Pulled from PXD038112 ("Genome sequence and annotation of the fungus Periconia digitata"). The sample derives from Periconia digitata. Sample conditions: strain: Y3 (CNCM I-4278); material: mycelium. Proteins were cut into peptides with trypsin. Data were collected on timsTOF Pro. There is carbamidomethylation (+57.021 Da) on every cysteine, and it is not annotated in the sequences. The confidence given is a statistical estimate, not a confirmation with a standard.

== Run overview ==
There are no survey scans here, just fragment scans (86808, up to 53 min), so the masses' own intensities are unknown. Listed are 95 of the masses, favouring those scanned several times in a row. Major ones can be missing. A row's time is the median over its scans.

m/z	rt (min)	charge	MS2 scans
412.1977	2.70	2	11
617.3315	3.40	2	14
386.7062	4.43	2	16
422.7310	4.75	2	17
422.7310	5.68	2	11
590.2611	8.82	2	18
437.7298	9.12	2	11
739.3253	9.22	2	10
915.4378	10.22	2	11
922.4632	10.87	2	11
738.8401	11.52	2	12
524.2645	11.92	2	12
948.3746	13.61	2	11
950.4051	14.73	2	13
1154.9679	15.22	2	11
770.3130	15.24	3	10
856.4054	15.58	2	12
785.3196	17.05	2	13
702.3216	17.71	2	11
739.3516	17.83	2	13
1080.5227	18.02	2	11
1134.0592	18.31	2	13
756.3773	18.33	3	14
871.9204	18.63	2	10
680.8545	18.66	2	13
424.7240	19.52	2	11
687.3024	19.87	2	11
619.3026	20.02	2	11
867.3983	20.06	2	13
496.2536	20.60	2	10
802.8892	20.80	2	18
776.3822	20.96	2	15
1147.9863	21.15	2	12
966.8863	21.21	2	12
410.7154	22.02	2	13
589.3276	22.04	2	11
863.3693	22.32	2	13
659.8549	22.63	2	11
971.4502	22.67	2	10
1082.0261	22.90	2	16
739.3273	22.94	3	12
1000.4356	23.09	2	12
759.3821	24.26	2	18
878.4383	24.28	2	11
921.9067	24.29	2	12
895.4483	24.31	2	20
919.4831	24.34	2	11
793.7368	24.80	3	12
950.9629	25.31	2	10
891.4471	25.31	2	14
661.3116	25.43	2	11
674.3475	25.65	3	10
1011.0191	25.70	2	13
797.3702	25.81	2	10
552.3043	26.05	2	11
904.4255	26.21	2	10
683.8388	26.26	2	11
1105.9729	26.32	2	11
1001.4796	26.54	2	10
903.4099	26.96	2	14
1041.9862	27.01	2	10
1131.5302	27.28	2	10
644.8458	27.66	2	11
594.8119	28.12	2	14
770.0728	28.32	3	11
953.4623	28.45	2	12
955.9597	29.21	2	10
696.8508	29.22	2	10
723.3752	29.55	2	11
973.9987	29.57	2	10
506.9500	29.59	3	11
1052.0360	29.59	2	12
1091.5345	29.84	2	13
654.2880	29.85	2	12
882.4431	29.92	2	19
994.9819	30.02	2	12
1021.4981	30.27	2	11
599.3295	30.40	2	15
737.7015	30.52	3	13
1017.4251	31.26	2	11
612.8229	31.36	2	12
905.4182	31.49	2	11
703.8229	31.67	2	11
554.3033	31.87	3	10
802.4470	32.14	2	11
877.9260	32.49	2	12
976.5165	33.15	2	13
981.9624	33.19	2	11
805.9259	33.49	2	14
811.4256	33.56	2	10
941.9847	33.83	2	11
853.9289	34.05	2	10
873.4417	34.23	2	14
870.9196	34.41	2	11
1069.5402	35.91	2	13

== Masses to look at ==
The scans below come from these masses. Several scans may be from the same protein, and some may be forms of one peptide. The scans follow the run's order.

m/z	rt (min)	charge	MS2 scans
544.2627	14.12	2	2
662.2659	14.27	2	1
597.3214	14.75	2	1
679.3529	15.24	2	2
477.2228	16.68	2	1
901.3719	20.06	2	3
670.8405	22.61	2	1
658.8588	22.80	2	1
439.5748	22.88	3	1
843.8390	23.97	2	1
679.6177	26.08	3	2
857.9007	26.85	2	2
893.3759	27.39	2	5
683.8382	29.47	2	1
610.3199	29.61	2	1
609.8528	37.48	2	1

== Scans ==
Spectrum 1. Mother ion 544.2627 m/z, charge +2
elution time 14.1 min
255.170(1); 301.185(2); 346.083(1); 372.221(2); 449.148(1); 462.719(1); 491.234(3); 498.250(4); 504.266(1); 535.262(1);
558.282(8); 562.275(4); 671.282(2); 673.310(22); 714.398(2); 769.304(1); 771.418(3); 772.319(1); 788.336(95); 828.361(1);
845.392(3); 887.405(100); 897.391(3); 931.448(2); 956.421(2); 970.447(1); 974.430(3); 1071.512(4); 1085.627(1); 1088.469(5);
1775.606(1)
Ion assignments: {"301.185": "y3+ +GPK", "372.221": "y4+ +A", "558.282": "y6+ +DA", "673.310": "y7+ +D", "788.336": "y8+ +D", "887.405": "y9+ +V", "535.262": "precursor-H2O++", "346.083": "internal DDD"}
Interpretation: SLVDDDAAGPK
Confidence: high

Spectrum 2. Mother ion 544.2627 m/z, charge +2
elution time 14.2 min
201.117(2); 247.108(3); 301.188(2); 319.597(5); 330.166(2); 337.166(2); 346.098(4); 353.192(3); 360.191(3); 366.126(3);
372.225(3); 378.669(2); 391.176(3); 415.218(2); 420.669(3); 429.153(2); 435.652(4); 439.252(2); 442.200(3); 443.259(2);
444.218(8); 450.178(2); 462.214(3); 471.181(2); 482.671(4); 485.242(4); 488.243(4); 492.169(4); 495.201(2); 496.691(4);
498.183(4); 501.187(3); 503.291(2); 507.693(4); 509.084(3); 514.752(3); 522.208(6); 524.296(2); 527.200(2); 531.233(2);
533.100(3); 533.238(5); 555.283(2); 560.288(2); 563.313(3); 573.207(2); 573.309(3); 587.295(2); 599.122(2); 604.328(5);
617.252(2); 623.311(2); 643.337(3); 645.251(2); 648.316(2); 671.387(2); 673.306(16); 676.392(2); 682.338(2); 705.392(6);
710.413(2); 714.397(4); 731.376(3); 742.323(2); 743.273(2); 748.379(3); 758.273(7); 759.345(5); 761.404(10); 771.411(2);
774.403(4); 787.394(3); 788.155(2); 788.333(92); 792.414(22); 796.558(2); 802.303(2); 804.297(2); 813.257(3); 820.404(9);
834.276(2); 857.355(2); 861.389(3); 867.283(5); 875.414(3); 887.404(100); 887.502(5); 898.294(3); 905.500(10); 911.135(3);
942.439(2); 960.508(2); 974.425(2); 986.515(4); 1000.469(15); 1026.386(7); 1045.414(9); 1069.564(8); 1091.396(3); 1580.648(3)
Same precursor as scan 1 and at about the same time. Shared peaks include scan 1's y3+, y4+, y7+, y8+ and y9+.
Ion assignments: {"301.188": "y3+ +GPK", "372.225": "y4+ +A", "443.259": "y5+ +A", "673.306": "y7+ +DD", "337.166": "y7++", "788.333": "y8+ +D", "887.404": "y9+ +V", "415.218": "b4+"}
Interpretation: SLVDDDAAGPK
Confidence: high

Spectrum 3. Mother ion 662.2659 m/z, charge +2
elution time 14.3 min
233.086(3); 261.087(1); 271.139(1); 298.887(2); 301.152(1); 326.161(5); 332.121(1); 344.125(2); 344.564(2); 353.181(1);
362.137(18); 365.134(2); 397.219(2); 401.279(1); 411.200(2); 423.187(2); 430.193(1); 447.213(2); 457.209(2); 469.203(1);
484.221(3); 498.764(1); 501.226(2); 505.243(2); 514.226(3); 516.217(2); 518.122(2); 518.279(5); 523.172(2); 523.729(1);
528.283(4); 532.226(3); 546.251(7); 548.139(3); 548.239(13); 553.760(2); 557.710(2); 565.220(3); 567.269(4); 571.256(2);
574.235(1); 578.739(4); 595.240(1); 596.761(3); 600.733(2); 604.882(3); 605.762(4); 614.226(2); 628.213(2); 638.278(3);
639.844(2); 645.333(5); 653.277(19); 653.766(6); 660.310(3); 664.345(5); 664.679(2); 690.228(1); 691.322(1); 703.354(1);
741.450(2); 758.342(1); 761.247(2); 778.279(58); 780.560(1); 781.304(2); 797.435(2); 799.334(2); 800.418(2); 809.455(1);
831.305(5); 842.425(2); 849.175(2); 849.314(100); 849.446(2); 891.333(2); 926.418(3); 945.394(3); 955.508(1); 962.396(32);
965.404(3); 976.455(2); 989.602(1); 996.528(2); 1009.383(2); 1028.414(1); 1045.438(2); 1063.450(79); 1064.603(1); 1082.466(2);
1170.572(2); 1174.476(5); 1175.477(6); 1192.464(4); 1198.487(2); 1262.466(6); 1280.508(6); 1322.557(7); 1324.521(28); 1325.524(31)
Ion assignments: {"548.239": "y4+", "778.279": "y6+ +DD", "849.314": "y7+ +A", "962.396": "y8+ +L", "1063.450": "y9+ +T", "532.226": "y9++", "1192.464": "y10+ +E", "596.761": "y10++", "261.087": "b2+ +ME", "362.137": "b3+ +T", "546.251": "b5+ +LA", "891.333": "b8+ +DDD", "761.247": "y6-NH3+", "831.305": "y7-H2O+", "945.394": "y8-NH3+", "1045.438": "y9-H2O+", "1174.476": "y10-H2O+", "1175.477": "y10-NH3+", "344.125": "b3-H2O+", "457.209": "b4-H2O+", "653.277": "precursor-H2O++", "653.766": "precursor-NH3++"}
Interpretation: METLADDDEER
Confidence: high

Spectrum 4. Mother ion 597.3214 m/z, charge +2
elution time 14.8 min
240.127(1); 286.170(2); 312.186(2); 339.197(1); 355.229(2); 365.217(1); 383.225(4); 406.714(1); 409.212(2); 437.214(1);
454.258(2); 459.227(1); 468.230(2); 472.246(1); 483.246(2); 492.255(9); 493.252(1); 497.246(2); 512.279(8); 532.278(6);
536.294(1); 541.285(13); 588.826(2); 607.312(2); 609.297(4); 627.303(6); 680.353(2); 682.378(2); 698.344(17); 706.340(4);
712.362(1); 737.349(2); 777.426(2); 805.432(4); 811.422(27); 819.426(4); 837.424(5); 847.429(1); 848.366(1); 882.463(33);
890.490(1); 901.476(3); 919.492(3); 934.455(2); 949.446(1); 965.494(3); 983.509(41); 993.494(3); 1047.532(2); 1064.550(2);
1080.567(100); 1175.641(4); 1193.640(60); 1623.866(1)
Ion assignments: {"512.279": "y4+", "627.303": "y5+ +D", "698.344": "y6+ +A", "811.422": "y7+ +L", "882.463": "y8+ +A", "983.509": "y9+ +T", "492.255": "y9++", "1080.567": "y10+ +P", "312.186": "b3+ +IPT", "383.225": "b4+ +A", "682.378": "b7+ +LAD", "819.426": "b8+ +H", "1047.532": "b10+ +VE", "609.297": "y5-H2O+", "965.494": "y9-H2O+", "483.246": "y9-H2O++", "532.278": "y10-NH3++", "365.217": "b4-H2O+", "355.229": "a4+", "1193.640": "precursor+", "454.258": "internal PTALA"}
Interpretation: IPTALADHVEK
Confidence: high

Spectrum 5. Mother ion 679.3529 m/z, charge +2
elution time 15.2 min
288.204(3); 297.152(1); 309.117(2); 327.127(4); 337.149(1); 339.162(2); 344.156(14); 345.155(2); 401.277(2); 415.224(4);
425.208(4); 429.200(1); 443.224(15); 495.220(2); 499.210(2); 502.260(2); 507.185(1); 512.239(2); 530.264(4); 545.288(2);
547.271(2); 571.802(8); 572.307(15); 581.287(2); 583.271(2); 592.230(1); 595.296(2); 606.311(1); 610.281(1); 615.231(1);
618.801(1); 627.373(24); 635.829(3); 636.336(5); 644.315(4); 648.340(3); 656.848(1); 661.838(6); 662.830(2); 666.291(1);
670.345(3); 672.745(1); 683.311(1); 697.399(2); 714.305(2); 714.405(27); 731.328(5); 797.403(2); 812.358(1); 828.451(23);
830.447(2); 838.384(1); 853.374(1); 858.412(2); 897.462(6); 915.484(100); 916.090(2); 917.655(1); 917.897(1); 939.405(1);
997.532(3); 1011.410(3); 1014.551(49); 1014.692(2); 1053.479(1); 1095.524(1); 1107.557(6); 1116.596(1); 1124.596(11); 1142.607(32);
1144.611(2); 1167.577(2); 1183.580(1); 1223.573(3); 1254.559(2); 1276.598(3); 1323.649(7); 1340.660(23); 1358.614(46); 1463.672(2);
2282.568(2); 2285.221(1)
Ion assignments: {"288.204": "y2+ +IR", "401.277": "y3+ +I", "627.373": "y5+ +PE", "714.405": "y6+ +S", "828.451": "y7+ +N", "915.484": "y8+ +S", "1014.551": "y9+ +V", "1142.607": "y10+ +Q", "571.802": "y10++", "635.829": "y11++ +Q", "344.156": "b3+ +SQQ", "443.224": "b4+ +V", "530.264": "b5+ +S", "731.328": "b7+ +NS", "1183.580": "b11+", "697.399": "y6-NH3+", "897.462": "y8-H2O+", "997.532": "y9-NH3+", "1124.596": "y10-H2O+", "327.127": "b3-NH3+", "425.208": "b4-H2O+", "512.239": "b5-H2O+", "714.305": "b7-NH3+", "939.405": "b9-H2O+", "1053.479": "b10-NH3+", "415.224": "a4+", "502.260": "a5+", "670.345": "precursor-H2O++"}
Interpretation: SQQVSNSPEIIR
Confidence: high

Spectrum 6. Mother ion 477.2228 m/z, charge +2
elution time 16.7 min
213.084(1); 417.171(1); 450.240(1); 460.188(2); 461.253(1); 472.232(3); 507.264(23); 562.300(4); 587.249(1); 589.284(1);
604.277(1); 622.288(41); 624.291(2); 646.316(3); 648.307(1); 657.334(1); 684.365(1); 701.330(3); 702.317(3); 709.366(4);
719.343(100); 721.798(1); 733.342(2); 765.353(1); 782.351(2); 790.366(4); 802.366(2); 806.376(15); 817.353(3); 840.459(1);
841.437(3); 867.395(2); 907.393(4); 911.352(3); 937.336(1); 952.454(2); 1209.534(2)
Ion assignments: {"450.240": "y3+ +FQR", "507.264": "y4+ +G", "622.288": "y5+ +D", "719.343": "y6+ +P", "806.376": "y7+ +S", "604.277": "y5-H2O+", "701.330": "y6-H2O+", "702.317": "y6-NH3+", "213.084": "internal PD", "417.171": "internal PDGF"}
Interpretation: FSPDGFQR
Confidence: high

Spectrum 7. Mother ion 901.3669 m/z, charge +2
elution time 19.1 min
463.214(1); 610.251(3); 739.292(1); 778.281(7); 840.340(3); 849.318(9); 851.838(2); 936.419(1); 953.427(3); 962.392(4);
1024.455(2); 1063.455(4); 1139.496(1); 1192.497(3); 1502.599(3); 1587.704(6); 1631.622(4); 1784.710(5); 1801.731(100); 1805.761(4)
Relative to scan 3, the neutral mass is about 478.20 Da heavier. The peaks in common include scan 3's y6+, y7+, y8+ and y9+. Moved by the same mass: that scan's b2+ to 739.292 (b6+ here), b3+ to 840.340 (b7+ here), b5+ to 1024.455 (b9+ here).
Ion assignments: {"778.281": "y6+", "849.318": "y7+ +A", "962.392": "y8+ +L", "1063.455": "y9+ +T", "1192.497": "y10+ +E", "1502.599": "y12+ +YM[Oxidation]", "1631.622": "y13+ +E", "851.838": "y14++ +A", "463.214": "b4+", "610.251": "b5+ +M[Oxidation]", "739.292": "b6+ +E", "840.340": "b7+ +T", "953.427": "b8+ +L", "1024.455": "b9+ +A", "1139.496": "b10+ +D", "1801.731": "precursor+"}
Interpretation: VAEYM[Oxidation]ETLADDDEER
Confidence: high

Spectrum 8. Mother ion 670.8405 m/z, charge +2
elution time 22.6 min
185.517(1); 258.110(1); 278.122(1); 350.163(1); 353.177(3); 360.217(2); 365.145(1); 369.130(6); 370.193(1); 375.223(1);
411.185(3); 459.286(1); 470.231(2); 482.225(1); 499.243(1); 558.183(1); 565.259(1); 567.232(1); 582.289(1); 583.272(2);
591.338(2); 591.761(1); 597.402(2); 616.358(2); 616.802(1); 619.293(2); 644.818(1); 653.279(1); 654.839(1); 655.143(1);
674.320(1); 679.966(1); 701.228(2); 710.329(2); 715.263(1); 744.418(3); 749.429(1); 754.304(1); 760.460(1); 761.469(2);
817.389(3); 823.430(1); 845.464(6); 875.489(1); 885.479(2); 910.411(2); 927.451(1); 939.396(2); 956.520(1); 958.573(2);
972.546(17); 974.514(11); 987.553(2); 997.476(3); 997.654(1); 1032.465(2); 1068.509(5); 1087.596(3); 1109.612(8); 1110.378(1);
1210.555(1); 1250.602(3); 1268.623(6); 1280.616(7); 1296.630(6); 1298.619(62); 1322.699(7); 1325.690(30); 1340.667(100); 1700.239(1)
Ion assignments: {"597.402": "y5+", "760.460": "y6+ +Y", "875.489": "y7+ +D", "972.546": "y8+ +P", "1109.612": "y9+ +H", "369.130": "b3+ +CAH", "1340.667": "precursor+"}
Interpretation: CAHPDYVPILR
Confidence: fairly high

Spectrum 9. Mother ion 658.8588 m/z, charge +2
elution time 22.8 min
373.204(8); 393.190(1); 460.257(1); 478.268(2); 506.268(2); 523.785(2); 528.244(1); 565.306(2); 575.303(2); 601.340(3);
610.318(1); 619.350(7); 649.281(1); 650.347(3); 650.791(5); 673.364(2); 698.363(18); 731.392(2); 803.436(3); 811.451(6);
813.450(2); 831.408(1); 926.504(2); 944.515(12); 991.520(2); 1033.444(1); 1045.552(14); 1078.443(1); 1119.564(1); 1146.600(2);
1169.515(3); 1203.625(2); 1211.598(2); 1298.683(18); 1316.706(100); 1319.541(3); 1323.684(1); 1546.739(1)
Ion assignments: {"373.204": "y3+ +PEK", "698.363": "y6+ +PID", "811.451": "y7+ +I", "1045.552": "y9+ +PH", "1146.600": "y10+ +T", "1203.625": "y11+ +G", "506.268": "b5+", "619.350": "b6+ +I", "944.515": "b9+ +PID", "601.340": "b6-H2O+", "926.504": "b9-H2O+", "650.347": "precursor-NH3++", "1316.706": "precursor+", "673.364": "internal PHIPID"}
Interpretation: IGTPHIPIDPEK
Confidence: high

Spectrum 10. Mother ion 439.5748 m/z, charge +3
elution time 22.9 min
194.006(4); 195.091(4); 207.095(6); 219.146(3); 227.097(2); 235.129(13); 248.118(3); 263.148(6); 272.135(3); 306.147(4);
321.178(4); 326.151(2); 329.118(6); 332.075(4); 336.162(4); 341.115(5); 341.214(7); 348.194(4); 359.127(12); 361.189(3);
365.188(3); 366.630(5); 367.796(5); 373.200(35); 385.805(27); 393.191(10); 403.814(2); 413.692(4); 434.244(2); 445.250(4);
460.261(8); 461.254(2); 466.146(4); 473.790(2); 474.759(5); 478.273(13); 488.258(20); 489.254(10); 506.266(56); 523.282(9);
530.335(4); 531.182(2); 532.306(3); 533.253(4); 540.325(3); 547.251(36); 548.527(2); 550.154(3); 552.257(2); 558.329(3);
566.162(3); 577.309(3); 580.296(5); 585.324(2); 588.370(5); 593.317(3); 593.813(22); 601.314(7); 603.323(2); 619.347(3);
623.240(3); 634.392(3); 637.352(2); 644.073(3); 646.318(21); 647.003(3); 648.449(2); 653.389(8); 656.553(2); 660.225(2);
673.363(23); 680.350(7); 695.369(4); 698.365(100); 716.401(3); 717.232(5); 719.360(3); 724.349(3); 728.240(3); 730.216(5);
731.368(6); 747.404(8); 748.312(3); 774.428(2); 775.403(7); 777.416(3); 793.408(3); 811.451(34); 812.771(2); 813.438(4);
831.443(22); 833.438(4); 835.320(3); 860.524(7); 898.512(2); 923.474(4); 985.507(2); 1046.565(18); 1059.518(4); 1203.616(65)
Same neutral mass as scan 9, at another charge and at about the same time. Recurring here: that scan's b5+, b6+, y3+, y6+, y7+ and y11+.
Ion assignments: {"373.200": "y3+ +PEK", "601.314": "y5+ +ID", "698.365": "y6+ +P", "811.451": "y7+ +I", "474.759": "y8++ +H", "523.282": "y9++ +P", "1203.616": "y11+ +GT", "506.266": "b5+", "619.347": "b6+ +I", "716.401": "b7+ +P", "680.350": "y6-H2O+", "593.317": "y11-H2O++", "488.258": "b5-H2O+", "478.273": "a5+", "336.162": "internal TPH", "445.250": "internal PHIP", "552.257": "internal PIDPE", "673.363": "internal PHIPID"}
Interpretation: IGTPHIPIDPEK
Confidence: high

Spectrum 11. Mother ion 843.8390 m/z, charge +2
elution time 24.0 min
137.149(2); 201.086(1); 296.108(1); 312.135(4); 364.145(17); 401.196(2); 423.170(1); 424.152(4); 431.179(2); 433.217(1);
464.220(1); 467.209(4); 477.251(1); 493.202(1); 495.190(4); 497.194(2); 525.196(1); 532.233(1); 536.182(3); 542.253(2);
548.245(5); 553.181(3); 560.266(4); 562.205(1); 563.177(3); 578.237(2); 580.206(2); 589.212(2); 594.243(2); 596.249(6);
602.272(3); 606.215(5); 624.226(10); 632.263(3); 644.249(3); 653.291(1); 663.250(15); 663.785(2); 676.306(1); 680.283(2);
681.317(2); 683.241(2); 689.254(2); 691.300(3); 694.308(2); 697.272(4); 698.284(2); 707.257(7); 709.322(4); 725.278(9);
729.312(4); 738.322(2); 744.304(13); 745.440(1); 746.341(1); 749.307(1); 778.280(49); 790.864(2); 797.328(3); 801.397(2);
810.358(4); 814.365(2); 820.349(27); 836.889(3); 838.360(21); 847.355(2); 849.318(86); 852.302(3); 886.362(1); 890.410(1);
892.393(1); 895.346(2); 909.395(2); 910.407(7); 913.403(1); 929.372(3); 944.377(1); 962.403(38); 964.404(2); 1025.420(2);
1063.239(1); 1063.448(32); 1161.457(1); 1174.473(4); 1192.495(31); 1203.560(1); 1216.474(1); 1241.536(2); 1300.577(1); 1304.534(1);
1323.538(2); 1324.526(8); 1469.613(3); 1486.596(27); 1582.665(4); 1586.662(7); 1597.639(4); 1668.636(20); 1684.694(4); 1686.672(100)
Against scan 3, this peptide measures about 363.15 Da heavier. Recurring here: scan 3's y6+, y7+, y8+, y9+ and y9++. Moved by the same mass: that scan's b2+ to 624.226 (b5+ here), b3+ to 725.278 (b6+ here), b5+ to 909.395 (b8+ here).
Ion assignments: {"663.250": "y5+", "778.280": "y6+ +D", "849.318": "y7+ +A", "962.403": "y8+ +L", "1063.448": "y9+ +T", "532.233": "y9++", "1192.495": "y10+ +E", "1323.538": "y11+ +M", "1486.596": "y12+ +Y", "201.086": "b2+ +AE", "364.145": "b3+ +Y", "495.190": "b4+ +M", "624.226": "b5+ +E", "725.278": "b6+ +T", "838.360": "b7+ +L", "909.395": "b8+ +A", "944.377": "y8-H2O+", "1174.473": "y10-H2O+", "1597.639": "y13-H2O+", "606.215": "b5-H2O+", "707.257": "b6-H2O+", "820.349": "b7-H2O+", "1686.672": "precursor+", "424.152": "internal EYM", "525.196": "internal YMET"}
Interpretation: AEYMETLADDDEER
Confidence: high

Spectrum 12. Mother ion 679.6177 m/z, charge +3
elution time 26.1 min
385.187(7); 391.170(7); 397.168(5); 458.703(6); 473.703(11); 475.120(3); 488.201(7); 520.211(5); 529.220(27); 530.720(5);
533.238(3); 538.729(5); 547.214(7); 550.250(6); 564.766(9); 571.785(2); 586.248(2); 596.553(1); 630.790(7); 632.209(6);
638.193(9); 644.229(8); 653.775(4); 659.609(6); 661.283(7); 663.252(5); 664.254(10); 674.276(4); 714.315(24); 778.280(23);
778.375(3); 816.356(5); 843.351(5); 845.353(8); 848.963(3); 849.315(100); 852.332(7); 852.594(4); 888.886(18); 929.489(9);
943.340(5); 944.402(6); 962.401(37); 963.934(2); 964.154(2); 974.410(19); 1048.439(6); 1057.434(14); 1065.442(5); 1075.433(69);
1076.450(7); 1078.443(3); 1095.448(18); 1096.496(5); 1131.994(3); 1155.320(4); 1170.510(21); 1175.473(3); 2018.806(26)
Against scan 11, this peptide measures about 350.17 Da heavier. Shared peaks include that scan's y5+, y6+, y7+ and y8+. Moved by the same mass: scan 11's b3+ to 714.315 (b7+ here), b4+ to 845.353 (b8+ here), b6+ to 1075.433 (b10+ here).
Ion assignments: {"663.252": "y5+", "778.280": "y6+ +D", "849.315": "y7+ +A", "962.401": "y8+ +L", "714.315": "b7+", "845.353": "b8+ +M", "1075.433": "b10+ +ET", "533.238": "b6-H2O+", "1057.434": "b10-H2O+", "529.220": "b10-H2O++", "1170.510": "b11-H2O+"}
Interpretation: GGHVAEYMETLADDDEER
Confidence: fairly high

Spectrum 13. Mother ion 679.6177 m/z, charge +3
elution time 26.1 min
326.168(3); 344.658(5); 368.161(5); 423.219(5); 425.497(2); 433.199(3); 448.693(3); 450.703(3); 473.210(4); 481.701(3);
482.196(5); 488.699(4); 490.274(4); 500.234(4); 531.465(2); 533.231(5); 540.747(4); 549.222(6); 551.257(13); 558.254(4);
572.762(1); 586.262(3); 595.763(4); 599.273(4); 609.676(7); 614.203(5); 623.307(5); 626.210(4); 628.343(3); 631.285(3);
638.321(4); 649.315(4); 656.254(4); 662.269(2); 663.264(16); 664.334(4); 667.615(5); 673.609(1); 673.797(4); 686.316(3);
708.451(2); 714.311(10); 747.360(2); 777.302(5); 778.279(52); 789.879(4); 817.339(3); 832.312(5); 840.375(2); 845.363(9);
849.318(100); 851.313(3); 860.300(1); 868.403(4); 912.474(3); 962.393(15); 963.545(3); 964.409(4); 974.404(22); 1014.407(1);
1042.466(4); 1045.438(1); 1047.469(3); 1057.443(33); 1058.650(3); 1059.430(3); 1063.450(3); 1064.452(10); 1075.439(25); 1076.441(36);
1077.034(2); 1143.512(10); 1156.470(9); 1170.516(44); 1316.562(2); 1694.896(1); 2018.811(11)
The same precursor as scan 12 and at about the same time. Shared peaks include that scan's b7+, b8+, b10+, y5+, y6+, y7+ and y8+.
Ion assignments: {"433.199": "y3+ +EER", "663.264": "y5+ +DD", "778.279": "y6+ +D", "849.318": "y7+ +A", "962.393": "y8+ +L", "481.701": "y8++", "1063.450": "y9+ +T", "662.269": "y11++ +ME", "551.257": "b6+", "714.311": "b7+ +Y", "845.363": "b8+ +M", "974.404": "b9+ +E", "1075.439": "b10+ +T", "832.312": "y7-NH3+", "1045.438": "y9-H2O+", "1057.443": "b10-H2O+", "1170.516": "b11-H2O+", "673.609": "precursor-H2O+++"}
Interpretation: GGHVAEYMETLADDDEER
Confidence: high

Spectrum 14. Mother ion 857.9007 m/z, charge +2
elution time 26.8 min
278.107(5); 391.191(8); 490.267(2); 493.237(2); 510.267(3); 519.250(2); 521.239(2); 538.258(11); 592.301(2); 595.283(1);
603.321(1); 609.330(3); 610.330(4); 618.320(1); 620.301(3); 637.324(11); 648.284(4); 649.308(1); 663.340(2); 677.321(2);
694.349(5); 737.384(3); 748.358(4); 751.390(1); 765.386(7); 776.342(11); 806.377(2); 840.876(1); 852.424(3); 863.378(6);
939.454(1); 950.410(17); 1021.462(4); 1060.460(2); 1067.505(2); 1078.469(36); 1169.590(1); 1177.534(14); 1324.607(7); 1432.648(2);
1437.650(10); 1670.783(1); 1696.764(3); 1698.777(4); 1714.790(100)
Ion assignments: {"519.250": "y4+", "648.284": "y5+ +E", "776.342": "y7+ +GA", "863.378": "y8+ +S", "950.410": "y9+ +S", "1021.462": "y10+ +A", "1078.469": "y11+ +G", "1177.534": "y12+ +V", "1324.607": "y13+ +F", "278.107": "b2+ +YN", "391.191": "b3+ +L", "538.258": "b4+ +F", "637.324": "b5+ +V", "694.349": "b6+ +G", "765.386": "b7+ +A", "852.424": "b8+ +S", "939.454": "b9+ +S", "1067.505": "b11+ +GA", "1060.460": "y11-H2O+", "521.239": "b4-NH3+", "620.301": "b5-NH3+", "677.321": "b6-NH3+", "748.358": "b7-NH3+", "510.267": "a4+", "609.330": "a5+", "1714.790": "precursor+"}
Interpretation: YNLFVGASSGAETENR
Confidence: high

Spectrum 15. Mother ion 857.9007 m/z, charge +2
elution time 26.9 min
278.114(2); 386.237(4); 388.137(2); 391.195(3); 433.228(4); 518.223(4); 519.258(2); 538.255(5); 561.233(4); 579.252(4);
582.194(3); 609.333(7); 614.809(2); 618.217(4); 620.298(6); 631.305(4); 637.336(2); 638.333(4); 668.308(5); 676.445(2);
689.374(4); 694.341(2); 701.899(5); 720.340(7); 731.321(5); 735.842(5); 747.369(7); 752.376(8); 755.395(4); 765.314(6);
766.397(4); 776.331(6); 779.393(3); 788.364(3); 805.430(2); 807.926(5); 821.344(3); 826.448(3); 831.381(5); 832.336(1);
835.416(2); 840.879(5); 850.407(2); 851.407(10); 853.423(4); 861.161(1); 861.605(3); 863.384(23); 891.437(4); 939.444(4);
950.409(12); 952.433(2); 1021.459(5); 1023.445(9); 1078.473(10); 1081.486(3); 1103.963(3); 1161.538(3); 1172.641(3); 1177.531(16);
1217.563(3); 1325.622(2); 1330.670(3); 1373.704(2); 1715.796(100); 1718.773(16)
The same precursor as scan 14 and at about the same time. Shared peaks include that scan's b5+, b9+, y4+, y8+, y9+, y10+, y11+ and y12+.
Ion assignments: {"519.258": "y4+", "863.384": "y8+", "950.409": "y9+ +S", "1021.459": "y10+ +A", "1078.473": "y11+ +G", "1177.531": "y12+ +V", "278.114": "b2+ +YN", "391.195": "b3+ +L", "637.336": "b5+ +FV", "939.444": "b9+", "620.298": "b5-NH3+", "747.369": "b7-H2O+"}
Interpretation: YNLFVGASSGAETENR
Confidence: high

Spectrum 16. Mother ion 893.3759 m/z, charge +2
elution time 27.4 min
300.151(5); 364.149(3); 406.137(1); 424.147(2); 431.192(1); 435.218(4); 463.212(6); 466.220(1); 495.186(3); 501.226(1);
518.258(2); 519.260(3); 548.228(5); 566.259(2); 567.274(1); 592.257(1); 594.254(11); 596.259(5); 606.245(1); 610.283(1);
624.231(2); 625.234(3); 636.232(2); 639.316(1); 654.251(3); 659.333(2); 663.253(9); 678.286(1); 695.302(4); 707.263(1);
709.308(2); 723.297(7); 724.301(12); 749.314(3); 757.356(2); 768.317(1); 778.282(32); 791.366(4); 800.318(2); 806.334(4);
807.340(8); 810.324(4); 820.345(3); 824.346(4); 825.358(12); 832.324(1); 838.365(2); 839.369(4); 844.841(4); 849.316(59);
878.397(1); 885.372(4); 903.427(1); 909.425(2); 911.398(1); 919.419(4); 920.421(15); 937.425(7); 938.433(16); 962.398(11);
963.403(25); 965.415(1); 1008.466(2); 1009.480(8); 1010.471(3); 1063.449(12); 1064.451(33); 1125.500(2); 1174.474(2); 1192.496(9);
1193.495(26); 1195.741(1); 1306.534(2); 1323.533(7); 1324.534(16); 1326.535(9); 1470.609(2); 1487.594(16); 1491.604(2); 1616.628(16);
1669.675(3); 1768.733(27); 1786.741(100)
Compared with scan 7, this peptide measures about 15.98 Da lighter. The peaks in common include scan 7's b4+, y6+, y7+, y8+, y9+ and y10+. Moved by the same mass: scan 7's b6+ to 723.297, b7+ to 824.346, b8+ to 937.425, b9+ to 1008.466.
Ion assignments: {"548.228": "y4+", "663.253": "y5+ +D", "778.282": "y6+ +D", "849.316": "y7+ +A", "962.398": "y8+ +L", "1063.449": "y9+ +T", "1192.496": "y10+ +E", "1323.533": "y11+ +M", "300.151": "b3+ +VAE", "463.212": "b4+ +Y", "594.254": "b5+ +M", "723.297": "b6+ +E", "824.346": "b7+ +T", "937.425": "b8+ +L", "1008.466": "b9+ +A", "1174.474": "y10-H2O+", "806.334": "b7-H2O+", "919.419": "b8-H2O+", "435.218": "a4+", "566.259": "a5+", "695.302": "a6+", "364.149": "internal AEY", "495.186": "internal AEYM"}
Interpretation: VAEYMETLADDDEER
Confidence: high

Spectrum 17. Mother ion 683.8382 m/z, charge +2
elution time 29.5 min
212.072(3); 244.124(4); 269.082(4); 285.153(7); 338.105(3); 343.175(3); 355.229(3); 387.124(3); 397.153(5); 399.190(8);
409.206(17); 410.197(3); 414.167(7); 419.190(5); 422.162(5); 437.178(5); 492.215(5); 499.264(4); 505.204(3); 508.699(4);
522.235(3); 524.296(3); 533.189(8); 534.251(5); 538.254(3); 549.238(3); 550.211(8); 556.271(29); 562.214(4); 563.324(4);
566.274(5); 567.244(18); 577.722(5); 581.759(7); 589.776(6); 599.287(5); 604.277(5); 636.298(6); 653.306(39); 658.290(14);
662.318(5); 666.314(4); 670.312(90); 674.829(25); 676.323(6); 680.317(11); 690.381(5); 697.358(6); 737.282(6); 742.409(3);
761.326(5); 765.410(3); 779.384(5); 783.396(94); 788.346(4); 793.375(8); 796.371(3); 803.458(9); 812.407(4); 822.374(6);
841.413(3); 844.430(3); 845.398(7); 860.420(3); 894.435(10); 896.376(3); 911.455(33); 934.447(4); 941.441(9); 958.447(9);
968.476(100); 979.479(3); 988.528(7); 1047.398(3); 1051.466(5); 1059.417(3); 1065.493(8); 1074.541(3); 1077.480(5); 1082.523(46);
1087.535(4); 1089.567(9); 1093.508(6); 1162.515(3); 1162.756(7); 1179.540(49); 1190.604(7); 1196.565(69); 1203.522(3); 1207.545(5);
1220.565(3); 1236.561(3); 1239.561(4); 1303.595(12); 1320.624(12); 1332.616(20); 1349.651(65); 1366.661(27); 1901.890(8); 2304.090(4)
Ion assignments: {"409.206": "y3+ +FDK", "556.271": "y4+ +F", "670.312": "y5+ +N", "783.396": "y6+ +I", "911.455": "y7+ +Q", "968.476": "y8+ +G", "1082.523": "y9+ +N", "1196.565": "y10+ +N", "285.153": "b3+ +GIN", "399.190": "b4+ +N", "697.358": "b7+ +GQI", "1220.565": "b11+", "244.124": "y2-H2O+", "538.254": "y4-H2O+", "894.435": "y7-NH3+", "1065.493": "y9-NH3+", "1179.540": "y10-NH3+", "589.776": "y10-H2O++", "567.244": "b6-NH3+", "941.441": "b9-NH3+", "1087.535": "b10-H2O+", "1203.522": "b11-NH3+", "674.829": "precursor-H2O++", "1366.661": "precursor+", "414.167": "internal NNGQ"}
Interpretation: GINNGQINFFDK
Confidence: high

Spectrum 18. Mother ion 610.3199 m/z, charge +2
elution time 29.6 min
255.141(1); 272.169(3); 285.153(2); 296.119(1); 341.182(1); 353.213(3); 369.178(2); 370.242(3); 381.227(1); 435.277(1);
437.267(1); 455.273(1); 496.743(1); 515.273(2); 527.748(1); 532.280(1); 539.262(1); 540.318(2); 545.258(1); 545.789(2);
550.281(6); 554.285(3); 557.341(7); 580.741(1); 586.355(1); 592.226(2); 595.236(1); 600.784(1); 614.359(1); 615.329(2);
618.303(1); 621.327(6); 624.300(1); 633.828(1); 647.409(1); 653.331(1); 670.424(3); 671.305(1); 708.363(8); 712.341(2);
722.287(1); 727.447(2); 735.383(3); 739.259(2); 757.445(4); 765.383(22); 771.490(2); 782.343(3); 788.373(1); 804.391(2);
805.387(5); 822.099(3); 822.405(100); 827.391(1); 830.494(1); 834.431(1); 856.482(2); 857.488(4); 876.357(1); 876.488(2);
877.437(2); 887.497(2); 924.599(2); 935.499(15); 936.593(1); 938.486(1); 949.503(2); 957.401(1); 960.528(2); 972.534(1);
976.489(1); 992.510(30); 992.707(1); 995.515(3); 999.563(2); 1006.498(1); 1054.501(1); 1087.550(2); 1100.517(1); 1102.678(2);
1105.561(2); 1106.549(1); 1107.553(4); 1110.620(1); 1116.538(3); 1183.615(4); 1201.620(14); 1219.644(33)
Ion assignments: {"621.327": "y5+", "708.363": "y6+ +S", "765.383": "y7+ +G", "822.405": "y8+ +G", "935.499": "y9+ +L", "992.510": "y10+ +G", "1106.549": "y11+ +N", "285.153": "b3+ +LNG", "532.280": "y4-H2O+", "804.391": "y8-H2O+", "805.387": "y8-NH3+", "545.258": "y11-NH3++", "653.331": "b8-NH3+"}
Interpretation: LNGLGGSADFLR
Confidence: high

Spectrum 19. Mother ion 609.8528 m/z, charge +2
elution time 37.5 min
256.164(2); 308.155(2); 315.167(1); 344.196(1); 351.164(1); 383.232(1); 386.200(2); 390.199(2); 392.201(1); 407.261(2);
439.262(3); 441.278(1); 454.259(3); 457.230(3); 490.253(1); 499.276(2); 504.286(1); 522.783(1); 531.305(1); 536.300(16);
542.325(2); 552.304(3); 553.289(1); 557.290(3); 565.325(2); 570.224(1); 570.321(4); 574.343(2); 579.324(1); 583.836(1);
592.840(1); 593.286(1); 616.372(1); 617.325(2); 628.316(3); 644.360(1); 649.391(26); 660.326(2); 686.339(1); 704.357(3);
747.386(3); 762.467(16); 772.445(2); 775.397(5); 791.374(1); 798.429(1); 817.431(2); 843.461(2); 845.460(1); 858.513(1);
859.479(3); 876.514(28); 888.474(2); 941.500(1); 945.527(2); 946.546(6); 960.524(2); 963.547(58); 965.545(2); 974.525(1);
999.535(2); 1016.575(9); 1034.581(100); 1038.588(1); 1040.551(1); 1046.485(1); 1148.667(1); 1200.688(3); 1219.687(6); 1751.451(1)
Ion assignments: {"407.261": "y3+ +FLK", "536.300": "y4+ +E", "649.391": "y5+ +I", "762.467": "y6+ +L", "876.514": "y7+ +N", "963.547": "y8+ +S", "1034.581": "y9+ +A", "574.343": "y10++ +I", "256.164": "b3+ +AIA", "457.230": "b5+ +SN", "570.321": "b6+ +L", "858.513": "y7-H2O+", "859.479": "y7-NH3+", "945.527": "y8-H2O+", "1016.575": "y9-H2O+", "565.325": "y10-H2O++", "552.304": "b6-H2O+", "553.289": "b6-NH3+", "941.500": "b9-H2O+", "542.325": "a6+", "315.167": "internal SNL", "386.200": "internal IASN", "390.199": "internal IEF"}
Interpretation: AIASNLIEFLK
Confidence: high

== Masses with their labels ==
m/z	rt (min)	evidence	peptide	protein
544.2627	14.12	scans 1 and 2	SLVDDDAAGPK	Acetyl-CoA hydrolase (A0A9W4U854)
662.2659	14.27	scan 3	METLADDDEER	Large ribosomal subunit protein uL18 C-terminal eukaryotes domain-containing protein (A0A9W4UAL3)
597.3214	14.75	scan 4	IPTALADHVEK	Acetyl-CoA hydrolase (A0A9W4U854)
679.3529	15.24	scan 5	SQQVSNSPEIIR	Acetyl-CoA hydrolase (A0A9W4U854)
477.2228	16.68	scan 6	FSPDGFQR	Acetyl-CoA hydrolase (A0A9W4U854)
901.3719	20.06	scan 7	VAEYM[Oxidation]ETLADDDEER	Large ribosomal subunit protein uL18 C-terminal eukaryotes domain-containing protein (A0A9W4UAL3)
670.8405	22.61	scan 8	CAHPDYVPILR	Acetyl-CoA hydrolase (A0A9W4U854)
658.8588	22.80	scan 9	IGTPHIPIDPEK	Acetyl-CoA hydrolase (A0A9W4U854)
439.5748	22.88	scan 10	IGTPHIPIDPEK	Acetyl-CoA hydrolase (A0A9W4U854)
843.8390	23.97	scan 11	AEYMETLADDDEER	Large ribosomal subunit protein uL18 C-terminal eukaryotes domain-containing protein (A0A9W4UAL3)
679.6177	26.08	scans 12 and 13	GGHVAEYMETLADDDEER	Large ribosomal subunit protein uL18 C-terminal eukaryotes domain-containing protein (A0A9W4UAL3)
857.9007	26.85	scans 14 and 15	YNLFVGASSGAETENR	Acetyl-CoA hydrolase (A0A9W4U854)
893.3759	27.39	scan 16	VAEYMETLADDDEER	Large ribosomal subunit protein uL18 C-terminal eukaryotes domain-containing protein (A0A9W4UAL3)
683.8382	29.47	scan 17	GINNGQINFFDK	Acetyl-CoA hydrolase (A0A9W4U854)
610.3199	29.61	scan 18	LNGLGGSADFLR	Acetyl-CoA hydrolase (A0A9W4U854)
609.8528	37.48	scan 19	AIASNLIEFLK	Acetyl-CoA hydrolase (A0A9W4U854)

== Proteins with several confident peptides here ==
- Scans 1, 2, 4, 5, 6, 8, 9, 10, 14, 15, 17, 18 and 19: 10 peptides of Acetyl-CoA hydrolase (PDIGIT_LOCUS4299, A0A9W4U854). These scans cover residues 50-60, 69-84, 103-114, 210-221, 246-256, 326-333, 349-360, 390-401, 468-478 and 525-535 of its 538 residues.
- Scans 3, 7, 11, 12, 13 and 16: 4 peptides of Large ribosomal subunit protein uL18 C-terminal eukaryotes domain-containing protein (PDIGIT_LOCUS5438, A0A9W4UAL3). These scans cover residues 204-221 of its 300 residues.